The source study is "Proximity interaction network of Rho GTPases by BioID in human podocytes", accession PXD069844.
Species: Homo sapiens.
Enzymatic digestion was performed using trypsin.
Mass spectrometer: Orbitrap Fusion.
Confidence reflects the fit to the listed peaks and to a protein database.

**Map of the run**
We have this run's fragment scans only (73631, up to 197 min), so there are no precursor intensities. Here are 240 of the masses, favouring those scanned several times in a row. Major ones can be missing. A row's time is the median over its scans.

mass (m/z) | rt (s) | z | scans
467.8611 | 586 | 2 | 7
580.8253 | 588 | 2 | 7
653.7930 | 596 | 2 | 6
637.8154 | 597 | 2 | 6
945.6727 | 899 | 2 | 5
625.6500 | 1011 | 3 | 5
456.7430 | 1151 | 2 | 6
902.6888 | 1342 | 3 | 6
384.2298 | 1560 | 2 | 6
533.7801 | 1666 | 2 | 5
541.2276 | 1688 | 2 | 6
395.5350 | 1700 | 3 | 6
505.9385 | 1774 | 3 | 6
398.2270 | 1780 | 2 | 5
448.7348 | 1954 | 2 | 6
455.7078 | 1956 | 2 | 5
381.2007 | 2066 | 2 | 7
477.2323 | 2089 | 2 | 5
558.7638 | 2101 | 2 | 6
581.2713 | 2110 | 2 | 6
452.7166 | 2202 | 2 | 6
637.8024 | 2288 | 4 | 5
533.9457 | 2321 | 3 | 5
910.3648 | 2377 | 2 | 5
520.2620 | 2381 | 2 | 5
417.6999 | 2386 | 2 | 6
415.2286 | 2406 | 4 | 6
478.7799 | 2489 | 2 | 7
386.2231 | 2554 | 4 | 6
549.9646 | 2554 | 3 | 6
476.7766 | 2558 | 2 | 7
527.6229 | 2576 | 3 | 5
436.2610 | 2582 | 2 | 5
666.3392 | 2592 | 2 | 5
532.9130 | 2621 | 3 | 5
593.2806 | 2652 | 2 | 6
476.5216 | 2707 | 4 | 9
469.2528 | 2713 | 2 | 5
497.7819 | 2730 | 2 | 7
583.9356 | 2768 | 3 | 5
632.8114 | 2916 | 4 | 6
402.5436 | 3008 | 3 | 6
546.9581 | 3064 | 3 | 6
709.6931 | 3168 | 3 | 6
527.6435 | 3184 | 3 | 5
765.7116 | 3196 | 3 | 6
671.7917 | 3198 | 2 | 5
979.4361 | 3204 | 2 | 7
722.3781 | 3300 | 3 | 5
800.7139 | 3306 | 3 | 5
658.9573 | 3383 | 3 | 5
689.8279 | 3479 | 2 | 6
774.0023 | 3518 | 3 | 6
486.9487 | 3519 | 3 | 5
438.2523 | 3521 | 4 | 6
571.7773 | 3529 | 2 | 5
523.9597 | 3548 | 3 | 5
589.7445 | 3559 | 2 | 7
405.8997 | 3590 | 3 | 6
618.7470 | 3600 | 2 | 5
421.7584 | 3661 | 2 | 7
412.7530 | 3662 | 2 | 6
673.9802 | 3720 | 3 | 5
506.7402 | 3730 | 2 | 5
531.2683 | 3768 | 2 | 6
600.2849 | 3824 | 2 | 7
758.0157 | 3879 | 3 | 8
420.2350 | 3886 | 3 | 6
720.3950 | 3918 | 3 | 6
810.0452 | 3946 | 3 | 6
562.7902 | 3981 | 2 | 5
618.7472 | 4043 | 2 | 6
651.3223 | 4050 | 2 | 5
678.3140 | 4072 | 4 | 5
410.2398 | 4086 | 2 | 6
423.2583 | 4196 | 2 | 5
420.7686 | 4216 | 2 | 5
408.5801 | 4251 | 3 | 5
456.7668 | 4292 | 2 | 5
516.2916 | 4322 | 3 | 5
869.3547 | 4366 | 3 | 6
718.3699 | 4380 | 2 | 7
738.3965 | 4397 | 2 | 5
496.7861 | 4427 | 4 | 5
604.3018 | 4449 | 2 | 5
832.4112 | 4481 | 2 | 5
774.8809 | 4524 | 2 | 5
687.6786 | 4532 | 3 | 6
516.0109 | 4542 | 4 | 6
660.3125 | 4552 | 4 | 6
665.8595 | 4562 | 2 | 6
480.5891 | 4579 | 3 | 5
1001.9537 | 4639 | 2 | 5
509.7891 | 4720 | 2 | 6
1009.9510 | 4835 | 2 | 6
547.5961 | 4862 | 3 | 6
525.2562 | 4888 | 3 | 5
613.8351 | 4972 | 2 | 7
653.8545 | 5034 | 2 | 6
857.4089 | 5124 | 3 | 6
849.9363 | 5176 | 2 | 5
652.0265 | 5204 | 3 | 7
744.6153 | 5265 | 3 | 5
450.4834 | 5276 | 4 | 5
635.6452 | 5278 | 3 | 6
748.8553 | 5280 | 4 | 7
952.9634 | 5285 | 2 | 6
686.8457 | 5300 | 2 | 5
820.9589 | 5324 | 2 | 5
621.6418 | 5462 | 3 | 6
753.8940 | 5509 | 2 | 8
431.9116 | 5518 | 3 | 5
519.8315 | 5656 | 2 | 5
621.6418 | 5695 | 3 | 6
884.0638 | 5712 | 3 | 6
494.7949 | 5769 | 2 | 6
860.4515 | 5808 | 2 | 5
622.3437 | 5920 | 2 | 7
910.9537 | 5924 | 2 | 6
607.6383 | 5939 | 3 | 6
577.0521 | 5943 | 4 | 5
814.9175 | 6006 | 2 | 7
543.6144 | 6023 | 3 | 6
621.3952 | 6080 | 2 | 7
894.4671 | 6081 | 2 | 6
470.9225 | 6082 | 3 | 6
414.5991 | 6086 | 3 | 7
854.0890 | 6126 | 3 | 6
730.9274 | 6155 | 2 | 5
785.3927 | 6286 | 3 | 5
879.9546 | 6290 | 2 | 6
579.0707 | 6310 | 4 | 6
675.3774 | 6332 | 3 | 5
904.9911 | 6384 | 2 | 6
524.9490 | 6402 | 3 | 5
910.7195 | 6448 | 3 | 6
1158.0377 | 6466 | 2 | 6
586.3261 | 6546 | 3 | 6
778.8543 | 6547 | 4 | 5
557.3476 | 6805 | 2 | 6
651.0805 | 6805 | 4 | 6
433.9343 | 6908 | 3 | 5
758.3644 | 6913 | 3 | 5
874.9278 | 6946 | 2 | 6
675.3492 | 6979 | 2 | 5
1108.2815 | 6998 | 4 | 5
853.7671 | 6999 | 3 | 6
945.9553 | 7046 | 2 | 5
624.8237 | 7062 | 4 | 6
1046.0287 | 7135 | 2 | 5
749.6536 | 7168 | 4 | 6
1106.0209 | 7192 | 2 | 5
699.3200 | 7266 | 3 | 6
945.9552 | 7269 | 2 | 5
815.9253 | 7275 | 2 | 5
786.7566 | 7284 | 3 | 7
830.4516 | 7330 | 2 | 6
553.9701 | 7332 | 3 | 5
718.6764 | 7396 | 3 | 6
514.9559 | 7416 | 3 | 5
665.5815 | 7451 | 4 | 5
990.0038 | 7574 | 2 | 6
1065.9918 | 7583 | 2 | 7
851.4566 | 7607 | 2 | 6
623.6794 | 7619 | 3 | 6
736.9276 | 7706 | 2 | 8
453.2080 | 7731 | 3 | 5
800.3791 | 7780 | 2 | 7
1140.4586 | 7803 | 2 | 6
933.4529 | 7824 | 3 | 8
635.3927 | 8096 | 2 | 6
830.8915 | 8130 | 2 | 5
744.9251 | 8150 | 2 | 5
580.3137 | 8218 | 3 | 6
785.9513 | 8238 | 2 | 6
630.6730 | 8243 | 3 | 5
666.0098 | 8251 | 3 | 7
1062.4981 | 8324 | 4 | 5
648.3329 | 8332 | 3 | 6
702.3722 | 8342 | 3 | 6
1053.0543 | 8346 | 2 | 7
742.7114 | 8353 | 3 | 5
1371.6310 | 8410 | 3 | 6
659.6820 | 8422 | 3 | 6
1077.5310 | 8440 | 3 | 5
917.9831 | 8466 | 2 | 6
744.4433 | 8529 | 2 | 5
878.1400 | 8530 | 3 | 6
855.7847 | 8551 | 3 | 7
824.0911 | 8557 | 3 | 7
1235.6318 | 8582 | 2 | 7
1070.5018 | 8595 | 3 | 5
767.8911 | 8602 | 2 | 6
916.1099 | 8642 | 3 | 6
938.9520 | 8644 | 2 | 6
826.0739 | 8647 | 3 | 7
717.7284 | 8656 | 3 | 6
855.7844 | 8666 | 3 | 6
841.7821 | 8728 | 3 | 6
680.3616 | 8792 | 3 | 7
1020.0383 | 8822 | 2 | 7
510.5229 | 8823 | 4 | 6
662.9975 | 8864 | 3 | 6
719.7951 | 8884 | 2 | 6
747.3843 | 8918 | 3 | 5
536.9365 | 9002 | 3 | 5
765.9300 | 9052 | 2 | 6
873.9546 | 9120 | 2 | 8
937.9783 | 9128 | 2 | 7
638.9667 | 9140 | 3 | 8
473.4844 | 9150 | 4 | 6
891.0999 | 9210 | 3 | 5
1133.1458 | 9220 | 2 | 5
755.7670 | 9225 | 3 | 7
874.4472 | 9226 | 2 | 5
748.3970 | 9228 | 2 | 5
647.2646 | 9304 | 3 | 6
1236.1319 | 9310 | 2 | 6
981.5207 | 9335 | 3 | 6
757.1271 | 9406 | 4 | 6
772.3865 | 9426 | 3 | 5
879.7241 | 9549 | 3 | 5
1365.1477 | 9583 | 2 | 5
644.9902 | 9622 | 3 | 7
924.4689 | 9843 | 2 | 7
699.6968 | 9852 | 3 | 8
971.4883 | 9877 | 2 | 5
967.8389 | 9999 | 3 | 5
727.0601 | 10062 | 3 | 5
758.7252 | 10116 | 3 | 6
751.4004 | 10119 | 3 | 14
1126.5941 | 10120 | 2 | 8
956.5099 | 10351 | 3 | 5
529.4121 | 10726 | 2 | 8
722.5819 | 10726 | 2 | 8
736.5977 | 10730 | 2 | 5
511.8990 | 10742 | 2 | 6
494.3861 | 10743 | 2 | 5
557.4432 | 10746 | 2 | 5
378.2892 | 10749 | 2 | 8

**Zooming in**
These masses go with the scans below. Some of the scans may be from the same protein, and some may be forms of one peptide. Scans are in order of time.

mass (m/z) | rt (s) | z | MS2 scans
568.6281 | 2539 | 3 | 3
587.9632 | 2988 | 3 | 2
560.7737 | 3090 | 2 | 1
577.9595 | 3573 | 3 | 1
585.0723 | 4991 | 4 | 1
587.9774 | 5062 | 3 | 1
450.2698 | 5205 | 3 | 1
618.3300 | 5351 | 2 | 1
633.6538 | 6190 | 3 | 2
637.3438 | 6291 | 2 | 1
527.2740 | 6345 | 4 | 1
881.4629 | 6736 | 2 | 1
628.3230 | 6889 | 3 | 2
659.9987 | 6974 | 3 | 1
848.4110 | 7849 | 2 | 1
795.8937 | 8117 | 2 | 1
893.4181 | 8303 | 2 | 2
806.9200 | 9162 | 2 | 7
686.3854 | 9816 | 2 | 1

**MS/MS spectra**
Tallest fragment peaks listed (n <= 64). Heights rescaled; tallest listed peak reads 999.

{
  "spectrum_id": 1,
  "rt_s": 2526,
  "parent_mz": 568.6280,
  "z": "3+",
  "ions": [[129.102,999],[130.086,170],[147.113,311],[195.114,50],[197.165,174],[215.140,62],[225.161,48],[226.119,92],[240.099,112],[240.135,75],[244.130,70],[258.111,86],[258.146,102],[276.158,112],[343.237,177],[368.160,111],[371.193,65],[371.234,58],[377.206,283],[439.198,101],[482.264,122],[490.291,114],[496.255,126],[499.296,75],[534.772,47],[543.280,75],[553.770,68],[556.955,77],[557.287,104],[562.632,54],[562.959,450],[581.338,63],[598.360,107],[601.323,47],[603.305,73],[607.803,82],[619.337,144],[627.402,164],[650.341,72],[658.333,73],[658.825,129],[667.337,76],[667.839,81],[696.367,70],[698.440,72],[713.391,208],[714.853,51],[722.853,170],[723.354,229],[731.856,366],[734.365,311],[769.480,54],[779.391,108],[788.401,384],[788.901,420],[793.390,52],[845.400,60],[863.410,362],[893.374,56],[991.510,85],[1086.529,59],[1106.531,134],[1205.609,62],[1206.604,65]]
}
Marked peaks: y1-H2O (129.102); y1-NH3 (130.086); y1 (147.113); internal IT (215.140); b2-NH3 (225.161); internal EQ-H2O (240.099); internal DK (244.130); internal EQ (258.111); y2-H2O (258.146); y2 (276.158); a3 (343.237); internal IEQ (371.193); b3 (371.234); y3 (377.206); b4-NH3 (482.264); y4 (490.291); y8(2+) (496.255); b4 (499.296); b9-NH3(2+) (534.772); b9(2+) (543.280); y9(2+) (553.770); precursor-H2O(3+) (562.632); precursor-NH3(3+) (562.959); b5-NH3 (581.338); b5 (598.360); y5-H2O (601.323); y10(2+) (603.305); b10(2+) (607.803); y5 (619.337); y11-H2O(2+) (658.333); y11-NH3(2+) (658.825); y11(2+) (667.337); y11(2+) M+1 (667.839); b6-NH3 (696.367); b6 (713.391); y12-H2O(2+) (722.853); y12-NH3(2+) (723.354); y12(2+) (731.856); y6 (734.365); b13(2+) (779.391); y13(2+) (788.401); y13(2+) M+1 (788.901); y7-H2O (845.400); y7 (863.410); y8 (991.510); y9 (1106.531); y10 (1205.609); y10 M+1 (1206.604)
Candidate: KIEQVDKEDEITEK 99%

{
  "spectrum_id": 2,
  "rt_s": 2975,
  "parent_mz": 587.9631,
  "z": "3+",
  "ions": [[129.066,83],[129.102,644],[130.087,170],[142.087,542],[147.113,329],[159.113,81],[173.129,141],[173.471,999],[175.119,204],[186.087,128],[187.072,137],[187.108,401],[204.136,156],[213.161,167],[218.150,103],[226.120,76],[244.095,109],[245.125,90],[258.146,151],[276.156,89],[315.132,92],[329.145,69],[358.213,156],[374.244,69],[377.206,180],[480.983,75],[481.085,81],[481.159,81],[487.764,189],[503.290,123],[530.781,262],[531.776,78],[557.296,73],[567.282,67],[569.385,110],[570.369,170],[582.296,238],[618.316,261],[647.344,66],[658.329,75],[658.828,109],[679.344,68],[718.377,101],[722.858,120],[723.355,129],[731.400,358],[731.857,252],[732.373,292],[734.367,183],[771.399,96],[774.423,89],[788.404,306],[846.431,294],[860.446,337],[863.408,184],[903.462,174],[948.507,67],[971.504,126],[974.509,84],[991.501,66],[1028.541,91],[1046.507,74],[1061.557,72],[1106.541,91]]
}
Relative to scan 1, this peptide measures about 58.01 Da heavier. Recurring here: that scan's y2, y3, y6, y7, y8, y9, y12(2+) and y13(2+). Moved by the same mass: that scan's b4 to 557.296, b6 to 771.399.
Marked peaks: y1-H2O (129.102); y1-NH3 (130.087); b2-NH3(2+) (142.087); y1 (147.113); a1 (159.113); y2-H2O (258.146); y2 (276.156); y3 (377.206); b4 (557.296); precursor-NH3(3+) (582.296); y11-H2O(2+) (658.329); y11-NH3(2+) (658.828); y12-H2O(2+) (722.858); y12-NH3(2+) (723.355); y12(2+) (731.857); y6 (734.367); b6 (771.399); y13(2+) (788.404); y7 (863.408); y8 (991.501); b8 (1028.541); y9 (1106.541)
Candidate: K[Carboxymethyl]IEQVDKEDEITEK 75%

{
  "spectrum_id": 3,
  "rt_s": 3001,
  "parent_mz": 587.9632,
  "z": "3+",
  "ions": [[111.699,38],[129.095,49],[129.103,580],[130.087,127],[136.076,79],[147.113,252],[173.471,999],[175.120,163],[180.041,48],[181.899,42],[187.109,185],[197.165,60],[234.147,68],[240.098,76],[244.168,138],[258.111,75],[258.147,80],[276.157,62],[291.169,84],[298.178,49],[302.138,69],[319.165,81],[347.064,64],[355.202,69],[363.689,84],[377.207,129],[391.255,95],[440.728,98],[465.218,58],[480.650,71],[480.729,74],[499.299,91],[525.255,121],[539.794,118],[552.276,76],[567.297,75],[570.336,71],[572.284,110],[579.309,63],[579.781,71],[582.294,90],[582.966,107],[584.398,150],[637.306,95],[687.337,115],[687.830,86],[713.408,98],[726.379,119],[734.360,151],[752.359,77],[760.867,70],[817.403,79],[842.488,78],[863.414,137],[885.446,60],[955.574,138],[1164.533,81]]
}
Relative to scan 1, this peptide measures about 58.01 Da heavier. The peaks in common include scan 1's b4, y1, y2, y3, y6 and y7. Shifted by that mass, divided by the ion's charge: that scan's b9(2+) to 572.284, y8(2+) to 525.255, y9 to 1164.533, y12(2+) to 760.867, y13(2+) to 817.403.
Marked peaks: y1-H2O (129.103); y1-NH3 (130.087); y1 (147.113); y2-H2O (258.147); y2 (276.157); b5-NH3(2+) (291.169); y3 (377.207); b4 (499.299); y8(2+) (525.255); b9(2+) (572.284); precursor-NH3(3+) (582.294); y11-H2O(2+) (687.337); y11-NH3(2+) (687.830); y6 (734.360); y12(2+) (760.867); y13(2+) (817.403); y7 (863.414); y9 (1164.533)
Candidate: KIEQVDK[Carboxymethyl]EDEITEK 75%

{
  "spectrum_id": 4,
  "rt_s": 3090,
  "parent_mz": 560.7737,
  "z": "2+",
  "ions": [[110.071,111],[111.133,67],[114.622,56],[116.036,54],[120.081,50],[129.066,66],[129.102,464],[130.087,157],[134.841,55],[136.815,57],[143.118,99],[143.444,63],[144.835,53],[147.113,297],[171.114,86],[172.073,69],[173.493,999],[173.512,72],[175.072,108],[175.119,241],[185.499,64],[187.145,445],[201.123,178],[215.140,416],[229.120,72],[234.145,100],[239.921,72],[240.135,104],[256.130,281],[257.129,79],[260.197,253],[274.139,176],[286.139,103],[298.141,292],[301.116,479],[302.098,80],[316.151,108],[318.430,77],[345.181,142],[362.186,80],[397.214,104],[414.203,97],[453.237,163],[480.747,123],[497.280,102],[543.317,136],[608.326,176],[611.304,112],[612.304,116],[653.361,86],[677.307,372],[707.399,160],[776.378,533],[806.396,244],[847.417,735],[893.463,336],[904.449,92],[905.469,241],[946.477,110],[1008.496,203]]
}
Marked peaks: b2 (175.072); y1 (175.119); b3-H2O (256.130); b3 (274.139); b4 (345.181); y5 (677.307); y6 (776.378); y7 (847.417); y8 (946.477)
Candidate: SSVAVNNC[Carboxymethyl]IR 99%

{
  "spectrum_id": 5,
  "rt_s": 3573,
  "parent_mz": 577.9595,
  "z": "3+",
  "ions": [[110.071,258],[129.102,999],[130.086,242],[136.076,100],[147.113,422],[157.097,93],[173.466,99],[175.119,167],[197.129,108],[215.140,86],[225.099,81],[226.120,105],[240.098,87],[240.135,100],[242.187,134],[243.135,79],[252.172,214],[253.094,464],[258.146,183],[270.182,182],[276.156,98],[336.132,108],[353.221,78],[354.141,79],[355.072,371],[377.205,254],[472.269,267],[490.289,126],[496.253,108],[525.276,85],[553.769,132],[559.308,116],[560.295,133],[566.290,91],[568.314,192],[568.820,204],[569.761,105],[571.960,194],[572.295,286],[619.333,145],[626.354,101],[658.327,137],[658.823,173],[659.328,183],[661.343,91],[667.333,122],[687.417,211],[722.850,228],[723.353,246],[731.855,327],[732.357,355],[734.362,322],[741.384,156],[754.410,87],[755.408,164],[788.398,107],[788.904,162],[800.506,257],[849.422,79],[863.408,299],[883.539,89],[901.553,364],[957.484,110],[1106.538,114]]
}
Against scan 1, the neutral mass is about 27.99 Da heavier. The peaks in common include that scan's y6, y7, y8(2+), y9, y9(2+), y11(2+), y12(2+) and y13(2+). Moved by the same mass: that scan's b5 to 626.354, b6 to 741.384.
Marked peaks: a1 (129.102); y1-NH3 (130.086); y1 (147.113); b1 (157.097); internal IT-H2O (197.129); internal IT (215.140); a2 (242.187); internal IE (243.135); b2-H2O (252.172); y2-H2O (258.146); b2 (270.182); y2 (276.156); y3 (377.205); y4 (490.289); y8(2+) (496.253); y9(2+) (553.769); precursor-H2O(3+) (571.960); precursor-NH3(3+) (572.295); y5 (619.333); b5 (626.354); y11-H2O(2+) (658.327); y11-NH3(2+) (658.823); y11-NH3(2+) M+1 (659.328); y11(2+) (667.333); y12-H2O(2+) (722.850); y12-H2O(2+) M+1 (723.353); y12(2+) (731.855); y12(2+) M+1 (732.357); y6 (734.362); b6 (741.384); y13(2+) (788.398); y13(2+) M+1 (788.904); y7 (863.408); y9 (1106.538)
Candidate: [Formyl]-KIEQVDKEDEITEK 90%

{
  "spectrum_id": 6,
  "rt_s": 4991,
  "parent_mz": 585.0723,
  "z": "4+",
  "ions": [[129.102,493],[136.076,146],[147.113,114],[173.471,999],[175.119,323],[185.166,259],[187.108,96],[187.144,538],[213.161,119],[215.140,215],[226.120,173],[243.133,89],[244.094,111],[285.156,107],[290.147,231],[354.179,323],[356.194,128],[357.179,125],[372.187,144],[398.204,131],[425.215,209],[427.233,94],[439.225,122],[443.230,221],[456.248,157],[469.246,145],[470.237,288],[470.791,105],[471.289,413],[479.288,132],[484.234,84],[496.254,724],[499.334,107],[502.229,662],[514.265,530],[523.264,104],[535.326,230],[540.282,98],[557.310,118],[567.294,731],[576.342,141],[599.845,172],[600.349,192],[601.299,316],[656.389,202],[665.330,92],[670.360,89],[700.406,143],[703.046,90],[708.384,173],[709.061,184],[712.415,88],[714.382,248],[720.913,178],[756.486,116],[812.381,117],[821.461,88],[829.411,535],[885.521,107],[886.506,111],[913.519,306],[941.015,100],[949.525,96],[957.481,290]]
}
Marked peaks: y1 (175.119); a2 (187.144); b2 (215.140); y4 (499.334); y9(2+) (535.326); y10(2+) (599.845); y10(2+) M+1 (600.349); y11(2+) (656.389); y18(3+) (708.384); y12(2+) (720.913); y6 (756.486); y7 (885.521); y16-NH3(2+) (941.015); y16(2+) (949.525)
Candidate: TLPQQESLEIELAEEKPVKR 99%
Likely interfering peptide: VLQDLVPDDR, 2+, precursor 585.31. Ions: b2 (213.161); y2 (290.147); b4 (456.248); y4 (502.229); y5 (601.299); y6 (714.382); y7 (829.411)

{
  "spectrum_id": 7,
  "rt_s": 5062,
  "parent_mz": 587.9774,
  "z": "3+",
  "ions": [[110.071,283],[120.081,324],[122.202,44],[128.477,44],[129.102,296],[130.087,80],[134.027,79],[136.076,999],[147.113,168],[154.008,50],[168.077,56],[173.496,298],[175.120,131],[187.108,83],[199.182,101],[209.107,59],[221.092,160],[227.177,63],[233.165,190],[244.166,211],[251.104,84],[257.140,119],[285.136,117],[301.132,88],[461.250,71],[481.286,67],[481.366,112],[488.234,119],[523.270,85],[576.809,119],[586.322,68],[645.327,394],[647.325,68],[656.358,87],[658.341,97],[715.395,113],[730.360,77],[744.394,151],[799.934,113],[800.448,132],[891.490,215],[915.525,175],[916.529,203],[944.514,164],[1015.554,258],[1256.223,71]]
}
Marked peaks: immonium H (110.071); y1-H2O (129.102); y1-NH3 (130.087); immonium Y (136.076); y1 (147.113); internal LI-CO (199.182); internal HA (209.107); b2 (221.092); internal LI (227.177); y2 (244.166); internal YH (301.132); y11(2+) (576.809); y6 (645.327); y12(2+) (658.341); y7 (744.394); y15(2+) (799.934); y9 (944.514); y10 (1015.554)
Candidate: YGLIYHASLVGQTS[Formyl]PK 65%; alternatively YGLIYHASLVGQT[Formyl]SPK 25%
The site of the modification is ambiguous.

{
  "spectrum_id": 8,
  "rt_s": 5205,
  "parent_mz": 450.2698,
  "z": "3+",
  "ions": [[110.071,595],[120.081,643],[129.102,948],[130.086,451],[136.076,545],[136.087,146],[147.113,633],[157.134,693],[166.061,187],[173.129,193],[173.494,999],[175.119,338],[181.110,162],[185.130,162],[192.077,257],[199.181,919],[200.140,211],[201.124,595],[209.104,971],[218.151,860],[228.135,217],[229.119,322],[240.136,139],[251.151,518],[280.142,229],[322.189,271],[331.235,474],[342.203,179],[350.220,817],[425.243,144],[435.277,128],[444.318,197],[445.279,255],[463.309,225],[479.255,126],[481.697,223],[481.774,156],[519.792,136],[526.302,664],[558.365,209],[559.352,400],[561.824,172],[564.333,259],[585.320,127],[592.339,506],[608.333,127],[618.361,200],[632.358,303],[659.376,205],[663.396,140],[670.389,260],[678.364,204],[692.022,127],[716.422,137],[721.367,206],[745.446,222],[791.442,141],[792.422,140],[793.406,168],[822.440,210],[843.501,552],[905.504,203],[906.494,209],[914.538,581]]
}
Marked peaks: immonium H (110.071); y1-H2O (129.102); y1-NH3 (130.086); y1 (147.113); a2 (199.181); y2-H2O (200.140); y2-NH3 (201.124); y2 (218.151); internal AHA (280.142); internal IAH (322.189); y3 (331.235); internal S[Formyl]LL (342.203); b4 (435.277); y4 (445.279); y10(2+) (526.302); y5 (558.365); y11(2+) (561.824); y12(2+) (618.361); b7 (678.364); b8 (791.442); y8 (843.501); y9 (914.538)
Candidate: LIAHAGS[Formyl]LLNLAK 85%

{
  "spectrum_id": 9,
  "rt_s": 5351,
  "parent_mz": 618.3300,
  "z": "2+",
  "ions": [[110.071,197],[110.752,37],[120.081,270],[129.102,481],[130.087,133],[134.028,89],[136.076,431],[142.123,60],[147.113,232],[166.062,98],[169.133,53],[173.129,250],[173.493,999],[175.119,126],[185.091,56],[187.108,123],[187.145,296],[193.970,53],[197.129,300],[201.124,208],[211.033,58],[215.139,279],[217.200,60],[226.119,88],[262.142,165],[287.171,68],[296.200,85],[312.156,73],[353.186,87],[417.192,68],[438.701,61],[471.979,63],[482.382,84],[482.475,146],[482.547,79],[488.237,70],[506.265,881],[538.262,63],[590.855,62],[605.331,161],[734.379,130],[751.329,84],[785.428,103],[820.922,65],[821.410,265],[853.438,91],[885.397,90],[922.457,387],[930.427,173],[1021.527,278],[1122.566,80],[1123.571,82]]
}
Marked peaks: immonium F (120.081); y1-H2O (129.102); y1-NH3 (130.087); y1 (147.113); internal TV-CO (173.129); a2 (187.145); b2-H2O (197.129); internal TV (201.124); b2 (215.139); y2 (262.142); b3-H2O (296.200); y4 (506.265); y5 (605.331); y6 (734.379); y7 (821.410); y8 (922.457); y9 (1021.527); y10 (1122.566); y10 M+1 (1123.571)
Candidate: ITVTSEVPFS[Formyl]K 90%

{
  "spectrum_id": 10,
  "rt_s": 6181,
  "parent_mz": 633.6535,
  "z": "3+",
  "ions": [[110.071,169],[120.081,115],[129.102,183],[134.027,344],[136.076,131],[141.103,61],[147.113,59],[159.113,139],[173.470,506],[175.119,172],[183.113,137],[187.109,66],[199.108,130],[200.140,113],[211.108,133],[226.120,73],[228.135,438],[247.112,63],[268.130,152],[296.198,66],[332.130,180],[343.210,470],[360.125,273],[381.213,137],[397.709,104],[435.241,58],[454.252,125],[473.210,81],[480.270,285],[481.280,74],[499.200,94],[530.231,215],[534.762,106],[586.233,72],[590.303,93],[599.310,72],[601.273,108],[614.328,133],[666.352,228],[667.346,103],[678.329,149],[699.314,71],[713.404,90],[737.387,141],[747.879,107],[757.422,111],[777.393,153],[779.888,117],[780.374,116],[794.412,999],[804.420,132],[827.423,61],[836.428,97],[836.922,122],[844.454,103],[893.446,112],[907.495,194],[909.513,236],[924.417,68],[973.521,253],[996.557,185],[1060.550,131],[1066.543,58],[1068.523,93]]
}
Marked peaks: immonium H (110.071); y1 (175.119); a2 (200.140); b2-NH3 (211.108); b2 (228.135); internal PVV (296.198); y3 (435.241); internal SC[Carboxymethyl]IH (499.200); y10-H2O(2+) (590.303); y10(2+) (599.310); y5-CH4SO (614.328); y5 (678.329); y13-CH4SO(2+) (747.879); y6 (777.393); y13(2+) (779.888); y14-CH4SO(2+) (804.420); y14-H2O(2+) (827.423); y14(2+) (836.428); y15(2+) (893.446); y8 (973.521); y9-CH4SO (996.557); y9 (1060.550)
Candidate: LNLSC[Carboxymethyl]IHSPVVNELM[Oxidation]R 99%

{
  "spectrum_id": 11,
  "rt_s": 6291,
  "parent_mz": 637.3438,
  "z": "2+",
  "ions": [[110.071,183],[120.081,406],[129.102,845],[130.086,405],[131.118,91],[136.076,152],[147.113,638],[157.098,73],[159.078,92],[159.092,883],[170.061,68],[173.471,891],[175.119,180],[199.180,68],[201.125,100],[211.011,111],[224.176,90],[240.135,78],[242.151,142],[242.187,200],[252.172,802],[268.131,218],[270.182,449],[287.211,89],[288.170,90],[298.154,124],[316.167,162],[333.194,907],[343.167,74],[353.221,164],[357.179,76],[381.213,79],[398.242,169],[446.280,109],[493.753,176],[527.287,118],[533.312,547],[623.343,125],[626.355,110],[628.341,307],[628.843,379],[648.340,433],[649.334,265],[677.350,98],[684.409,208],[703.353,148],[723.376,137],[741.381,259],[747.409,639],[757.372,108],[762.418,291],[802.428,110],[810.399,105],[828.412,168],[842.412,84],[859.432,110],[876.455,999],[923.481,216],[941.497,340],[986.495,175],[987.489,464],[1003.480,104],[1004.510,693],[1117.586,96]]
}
Marked peaks: a1 (129.102); y1-NH3 (130.086); y1 (147.113); b1 (157.098); immonium W (159.092); internal SL (201.125); internal LQ (242.151); a2 (242.187); b2-H2O (252.172); b2 (270.182); y2-NH3 (316.167); y2 (333.194); internal QEV (357.179); b3-NH3 (381.213); b3 (398.242); y3 (446.280); y8-H2O(2+) (493.753); b4 (527.287); y4 (533.312); b5 (626.355); precursor-H2O(2+) (628.341); precursor-NH3(2+) (628.843); y5 (648.340); b6-H2O (723.376); b6 (741.381); y6 (747.409); b7-H2O (810.399); b7 (828.412); y7-NH3 (859.432); y7 (876.455); b8-H2O (923.481); b8 (941.497); y8-H2O (986.495); y8-NH3 (987.489); y8 (1004.510); y9 (1117.586)
Candidate: [Formyl]-KLQEVDSLWK 90%

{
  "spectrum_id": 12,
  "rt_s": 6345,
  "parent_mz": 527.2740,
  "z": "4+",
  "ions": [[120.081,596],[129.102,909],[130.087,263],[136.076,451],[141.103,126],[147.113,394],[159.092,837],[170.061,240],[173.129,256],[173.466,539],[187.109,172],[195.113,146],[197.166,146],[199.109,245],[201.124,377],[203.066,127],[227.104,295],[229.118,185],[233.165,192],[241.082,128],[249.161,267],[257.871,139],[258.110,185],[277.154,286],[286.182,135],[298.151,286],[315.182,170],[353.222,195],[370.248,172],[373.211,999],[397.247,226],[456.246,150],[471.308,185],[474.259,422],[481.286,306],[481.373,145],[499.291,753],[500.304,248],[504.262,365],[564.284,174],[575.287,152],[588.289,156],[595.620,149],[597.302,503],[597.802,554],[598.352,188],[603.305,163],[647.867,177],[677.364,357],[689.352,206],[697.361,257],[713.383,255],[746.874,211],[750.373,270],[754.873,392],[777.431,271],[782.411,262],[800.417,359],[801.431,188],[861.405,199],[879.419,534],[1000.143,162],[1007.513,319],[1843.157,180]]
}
Marked peaks: immonium F (120.081); y1-H2O (129.102); y1-NH3 (130.087); y1 (147.113); immonium W (159.092); internal SL-CO (173.129); y3(2+) (187.109); internal TP (199.109); internal SL (201.124); internal DS (203.066); internal PE (227.104); y4-NH3(2+) (229.118); internal QE (258.110); internal WK (315.182); b3-NH3 (353.222); b3 (370.248); y3 (373.211); y4-H2O (456.246); y4 (474.259); b4-H2O (481.286); b4 (499.291); y8(2+) (504.262); y9-H2O(2+) (588.289); y9(2+) (597.302); y9(2+) M+1 (597.802); b5 (598.352); y5 (603.305); y11(2+) (697.361); b6 (713.383); y6 (750.373); y12(2+) (754.873); b7-H2O (782.411); b7 (800.417); y7-H2O (861.405); y7 (879.419); y8 (1007.513)
Candidate: KLQEVDSLWKEFETPEK 99%

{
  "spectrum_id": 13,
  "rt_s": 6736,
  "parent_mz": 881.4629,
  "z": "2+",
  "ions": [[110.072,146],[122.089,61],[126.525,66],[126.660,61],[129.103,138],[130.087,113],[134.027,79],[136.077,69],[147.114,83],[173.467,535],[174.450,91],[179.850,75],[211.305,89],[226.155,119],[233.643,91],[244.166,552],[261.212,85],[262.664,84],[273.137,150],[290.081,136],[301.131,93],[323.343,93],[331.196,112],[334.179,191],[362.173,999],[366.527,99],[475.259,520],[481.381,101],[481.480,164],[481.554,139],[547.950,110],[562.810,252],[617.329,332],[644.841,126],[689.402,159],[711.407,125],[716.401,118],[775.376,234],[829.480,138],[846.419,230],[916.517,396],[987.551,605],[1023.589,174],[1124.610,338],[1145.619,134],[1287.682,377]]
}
Marked peaks: immonium H (110.072); y1-H2O (129.103); y1-NH3 (130.087); immonium Y (136.077); y1 (147.114); y2-H2O (226.155); y2 (244.166); internal YH-CO (273.137); internal YH (301.131); y3 (331.196); a3 (334.179); b3 (362.173); b4 (475.259); y11(2+) (562.810); y6 (617.329); y7 (716.401); b6 (775.376); y8 (829.480); b7 (846.419); y9 (916.517); y10 (987.551); y11 (1124.610); b10 (1145.619); y12 (1287.682)
Candidate: [Formyl]-YGLIYHASLVGQTSPK 90%

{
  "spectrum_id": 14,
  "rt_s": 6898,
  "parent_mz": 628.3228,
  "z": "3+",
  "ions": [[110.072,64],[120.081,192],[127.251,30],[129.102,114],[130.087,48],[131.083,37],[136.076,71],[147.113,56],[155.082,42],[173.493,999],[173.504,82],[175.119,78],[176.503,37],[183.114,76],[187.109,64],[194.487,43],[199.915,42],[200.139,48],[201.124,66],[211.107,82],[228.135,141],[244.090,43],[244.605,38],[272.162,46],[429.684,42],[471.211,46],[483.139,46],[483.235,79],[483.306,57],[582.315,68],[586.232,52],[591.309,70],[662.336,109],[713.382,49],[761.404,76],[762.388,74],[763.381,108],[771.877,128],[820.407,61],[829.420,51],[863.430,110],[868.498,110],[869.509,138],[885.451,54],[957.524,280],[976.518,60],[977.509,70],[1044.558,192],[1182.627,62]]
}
Compared with scan 10, this peptide measures about 15.99 Da lighter. Recurring here: that scan's b2 and y1. Moved by the same mass, divided by the ion's charge: that scan's y5 to 662.336, y6 to 761.404, y8 to 957.524, y9 to 1044.558, y10(2+) to 591.309.
Marked peaks: immonium H (110.072); y1 (175.119); a2 (200.139); b2-NH3 (211.107); b2 (228.135); y10-H2O(2+) (582.315); y10(2+) (591.309); y5 (662.336); y6 (761.404); y13(2+) (771.877); y15(2+) (885.451); y8 (957.524); y9 (1044.558)
Candidate: LNLSC[Carboxymethyl]IHSPVVNELMR 99%

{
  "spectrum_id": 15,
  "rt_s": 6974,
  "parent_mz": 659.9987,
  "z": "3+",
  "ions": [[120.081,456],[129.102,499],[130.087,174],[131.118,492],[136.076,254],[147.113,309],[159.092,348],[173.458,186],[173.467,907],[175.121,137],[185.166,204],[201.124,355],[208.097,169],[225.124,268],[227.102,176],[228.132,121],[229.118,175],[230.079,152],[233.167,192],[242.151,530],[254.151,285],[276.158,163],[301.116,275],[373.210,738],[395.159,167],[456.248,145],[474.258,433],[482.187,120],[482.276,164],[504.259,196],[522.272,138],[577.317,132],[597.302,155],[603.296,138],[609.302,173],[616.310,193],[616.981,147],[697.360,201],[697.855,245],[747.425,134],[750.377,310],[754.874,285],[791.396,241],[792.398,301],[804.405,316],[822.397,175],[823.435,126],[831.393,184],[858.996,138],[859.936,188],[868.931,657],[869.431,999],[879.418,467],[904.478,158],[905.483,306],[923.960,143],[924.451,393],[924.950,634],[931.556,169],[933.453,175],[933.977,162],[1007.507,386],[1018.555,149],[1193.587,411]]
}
Compared with scan 12, this peptide measures about 128.09 Da lighter. Recurring here: scan 12's y5, y6, y7, y8, y8(2+), y9(2+), y11(2+) and y12(2+). Moved by the same mass: that scan's b3 to 242.151 (b2 here).
Marked peaks: immonium F (120.081); y1-H2O (129.102); y1-NH3 (130.087); y1 (147.113); immonium W (159.092); internal SL (201.124); b2-NH3 (225.124); internal PE (227.102); y4-NH3(2+) (229.118); b2 (242.151); y2 (276.158); y3 (373.210); y4-H2O (456.248); y4 (474.258); y8(2+) (504.259); y9(2+) (597.302); y5 (603.296); y11(2+) (697.360); y6 (750.377); y12(2+) (754.874); y13(2+) (804.405); y14-H2O(2+) (859.936); y14(2+) (868.931); y14(2+) M+1 (869.431); y7 (879.418); y15-H2O(2+) (923.960); y15-NH3(2+) (924.451); y15-NH3(2+) M+1 (924.950); y8 (1007.507); y9 (1193.587)
Candidate: LQEVDSLWKEFETPEK 99%

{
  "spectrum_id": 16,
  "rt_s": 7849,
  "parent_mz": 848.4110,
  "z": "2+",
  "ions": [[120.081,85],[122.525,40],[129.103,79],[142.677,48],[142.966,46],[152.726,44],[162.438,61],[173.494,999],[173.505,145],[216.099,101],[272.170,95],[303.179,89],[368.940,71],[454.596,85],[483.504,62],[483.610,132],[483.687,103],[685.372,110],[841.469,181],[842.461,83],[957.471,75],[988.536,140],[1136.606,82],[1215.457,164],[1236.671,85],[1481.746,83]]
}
Marked peaks: immonium F (120.081); b2 (216.099); y2 (272.170); y5 (685.372); y7 (841.469); y8 (988.536); y10 (1236.671)
Candidate: NTDETFFGVQWVRP 90%

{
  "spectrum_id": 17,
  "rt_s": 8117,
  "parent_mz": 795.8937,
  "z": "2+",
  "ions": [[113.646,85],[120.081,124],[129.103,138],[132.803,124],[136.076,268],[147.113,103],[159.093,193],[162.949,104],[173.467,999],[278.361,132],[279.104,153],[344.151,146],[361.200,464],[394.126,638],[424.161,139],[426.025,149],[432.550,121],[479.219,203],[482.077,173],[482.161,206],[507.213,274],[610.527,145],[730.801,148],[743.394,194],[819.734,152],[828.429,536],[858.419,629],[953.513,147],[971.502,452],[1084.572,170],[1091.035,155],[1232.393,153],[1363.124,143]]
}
Marked peaks: immonium Y (136.076); immonium W (159.093); b2 (279.104); y2 (361.200); b3 (394.126); a4 (479.219); b4 (507.213); y6 (743.394); y7 (858.419); y8 (971.502); y9 (1084.572)
Candidate: YDDILIN[Deamidated]GLPDWR 99%

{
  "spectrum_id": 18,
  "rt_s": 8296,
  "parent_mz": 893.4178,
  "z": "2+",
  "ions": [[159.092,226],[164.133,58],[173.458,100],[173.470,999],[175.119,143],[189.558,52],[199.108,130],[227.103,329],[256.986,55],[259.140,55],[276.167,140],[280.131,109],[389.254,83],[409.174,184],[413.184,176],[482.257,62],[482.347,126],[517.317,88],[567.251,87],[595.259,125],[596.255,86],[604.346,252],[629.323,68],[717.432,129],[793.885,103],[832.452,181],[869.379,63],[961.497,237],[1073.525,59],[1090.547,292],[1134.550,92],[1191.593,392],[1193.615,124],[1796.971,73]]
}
Marked peaks: immonium W (159.092); y1 (175.119); internal PE-CO (199.108); internal PE (227.103); y2-NH3 (259.140); y2 (276.167); b3 (280.131); y3 (389.254); b4 (409.174); internal PEW (413.184); y4 (517.317); b5 (595.259); y5 (604.346); y6 (717.432); y13-NH3(2+) (793.885); y7 (832.452); y8 (961.497); y9-NH3 (1073.525); y9 (1090.547); y10 (1191.593)
Candidate: [Gln->pyro-Glu]-QAPEWTEEDLSQLTR 99%

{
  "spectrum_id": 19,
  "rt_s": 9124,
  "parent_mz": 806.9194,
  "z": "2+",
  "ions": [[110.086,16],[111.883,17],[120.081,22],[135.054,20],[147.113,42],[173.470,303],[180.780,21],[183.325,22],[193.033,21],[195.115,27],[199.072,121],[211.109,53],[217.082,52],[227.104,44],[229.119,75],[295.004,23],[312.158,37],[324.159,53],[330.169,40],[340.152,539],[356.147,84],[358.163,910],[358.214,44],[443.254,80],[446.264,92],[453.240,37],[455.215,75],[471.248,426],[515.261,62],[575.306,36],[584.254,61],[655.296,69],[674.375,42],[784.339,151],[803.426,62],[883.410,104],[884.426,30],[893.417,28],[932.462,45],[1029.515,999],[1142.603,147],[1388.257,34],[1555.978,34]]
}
Marked peaks: y1 (147.113); internal SE-H2O (199.072); b2-H2O (211.109); internal SE (217.082); internal PE (227.104); b2 (229.119); a3 (330.169); b3-H2O (340.152); internal PEE (356.147); b3 (358.163); a4 (443.254); y4 (446.264); b4-H2O (453.240); internal PEEV (455.215); b4 (471.248); y9(2+) (515.261); y5 (575.306); internal PEEVEA (655.296); y6 (674.375); y7 (803.426); y8 (932.462); y9 (1029.515); y10 (1142.603)
Candidate: [Formyl]-LSELLPEEVEAEVK 85%

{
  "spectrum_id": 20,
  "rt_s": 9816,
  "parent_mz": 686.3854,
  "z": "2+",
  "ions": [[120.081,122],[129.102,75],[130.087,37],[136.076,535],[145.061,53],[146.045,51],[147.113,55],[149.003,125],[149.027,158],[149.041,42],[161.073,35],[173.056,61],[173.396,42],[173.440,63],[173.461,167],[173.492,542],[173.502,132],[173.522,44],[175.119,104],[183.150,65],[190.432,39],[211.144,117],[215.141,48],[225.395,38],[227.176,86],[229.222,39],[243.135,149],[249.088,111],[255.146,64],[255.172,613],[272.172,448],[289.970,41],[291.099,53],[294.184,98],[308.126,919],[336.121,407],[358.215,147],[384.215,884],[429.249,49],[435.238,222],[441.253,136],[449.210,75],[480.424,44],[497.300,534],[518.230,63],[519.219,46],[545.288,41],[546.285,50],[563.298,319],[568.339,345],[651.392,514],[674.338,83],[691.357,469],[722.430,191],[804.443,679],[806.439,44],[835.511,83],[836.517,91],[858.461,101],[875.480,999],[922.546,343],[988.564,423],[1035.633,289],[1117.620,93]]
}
Marked peaks: immonium Y (136.076); y1 (175.119); internal LE-CO (215.141); a2 (227.176); internal LE (243.135); y2-NH3 (255.146); b2 (255.172); y2 (272.172); b3 (384.215); y3 (435.238); b4 (497.300); y4-H2O (545.288); y4 (563.298); b5 (568.339); y5 (691.357); y6 (804.443); y7-NH3 (858.461); y7 (875.480); y8 (988.564)
Candidate: [Formyl]-LLELALQQYPR 90%

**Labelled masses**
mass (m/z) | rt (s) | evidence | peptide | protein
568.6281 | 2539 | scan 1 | KIEQVDKEDEITEK | NOP58
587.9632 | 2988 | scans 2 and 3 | K[Carboxymethyl]IEQVDKEDEITEK (uncertain) | NOP58, if the peptide is right
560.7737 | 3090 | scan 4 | SSVAVNNC[Carboxymethyl]IR | APBB1 (or a close relative)
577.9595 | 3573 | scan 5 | [Formyl]-KIEQVDKEDEITEK | NOP58
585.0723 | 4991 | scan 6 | TLPQQESLEIELAEEKPVKR | CARMIL1
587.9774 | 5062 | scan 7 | YGLIYHASLVGQTS[Formyl]PK (site uncertain) | NOP58
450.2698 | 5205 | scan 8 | LIAHAGS[Formyl]LLNLAK | NOP58
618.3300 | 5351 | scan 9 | ITVTSEVPFS[Formyl]K | RPL22
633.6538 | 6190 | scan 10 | LNLSC[Carboxymethyl]IHSPVVNELM[Oxidation]R | NOP58
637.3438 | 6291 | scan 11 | [Formyl]-KLQEVDSLWK | NOP58
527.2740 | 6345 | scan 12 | KLQEVDSLWKEFETPEK | NOP58
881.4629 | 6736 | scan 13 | [Formyl]-YGLIYHASLVGQTSPK | NOP58
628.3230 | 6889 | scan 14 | LNLSC[Carboxymethyl]IHSPVVNELMR | NOP58
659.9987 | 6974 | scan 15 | LQEVDSLWKEFETPEK | NOP58
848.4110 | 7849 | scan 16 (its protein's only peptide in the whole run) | NTDETFFGVQWVRP | CD70 (rests on one peptide)
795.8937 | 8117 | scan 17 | YDDILIN[Deamidated]GLPDWR | DNAJC1
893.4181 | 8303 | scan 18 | [Gln->pyro-Glu]-QAPEWTEEDLSQLTR | DNAJC1
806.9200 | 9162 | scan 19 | [Formyl]-LSELLPEEVEAEVK | NOP58
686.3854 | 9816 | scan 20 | [Formyl]-LLELALQQYPR | DNAJC1

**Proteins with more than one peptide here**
- Scans 1, 5, 7, 8, 10, 11, 12, 13, 14, 15 and 19: 8 peptides of Nucleolar protein 58 (NOP58, Q9Y2X3). These scans cover residues 21-37, 102-117, 222-235, 298-310, 338-353 and 444-457 of its 529 residues. Scans 2 and 3 may belong here too.
- Scans 17, 18 and 20: 3 peptides of DnaJ homolog subfamily C member 1 (DNAJC1, Q96KC8). These scans cover residues 125-137, 326-340 and 504-514 of its 554 residues.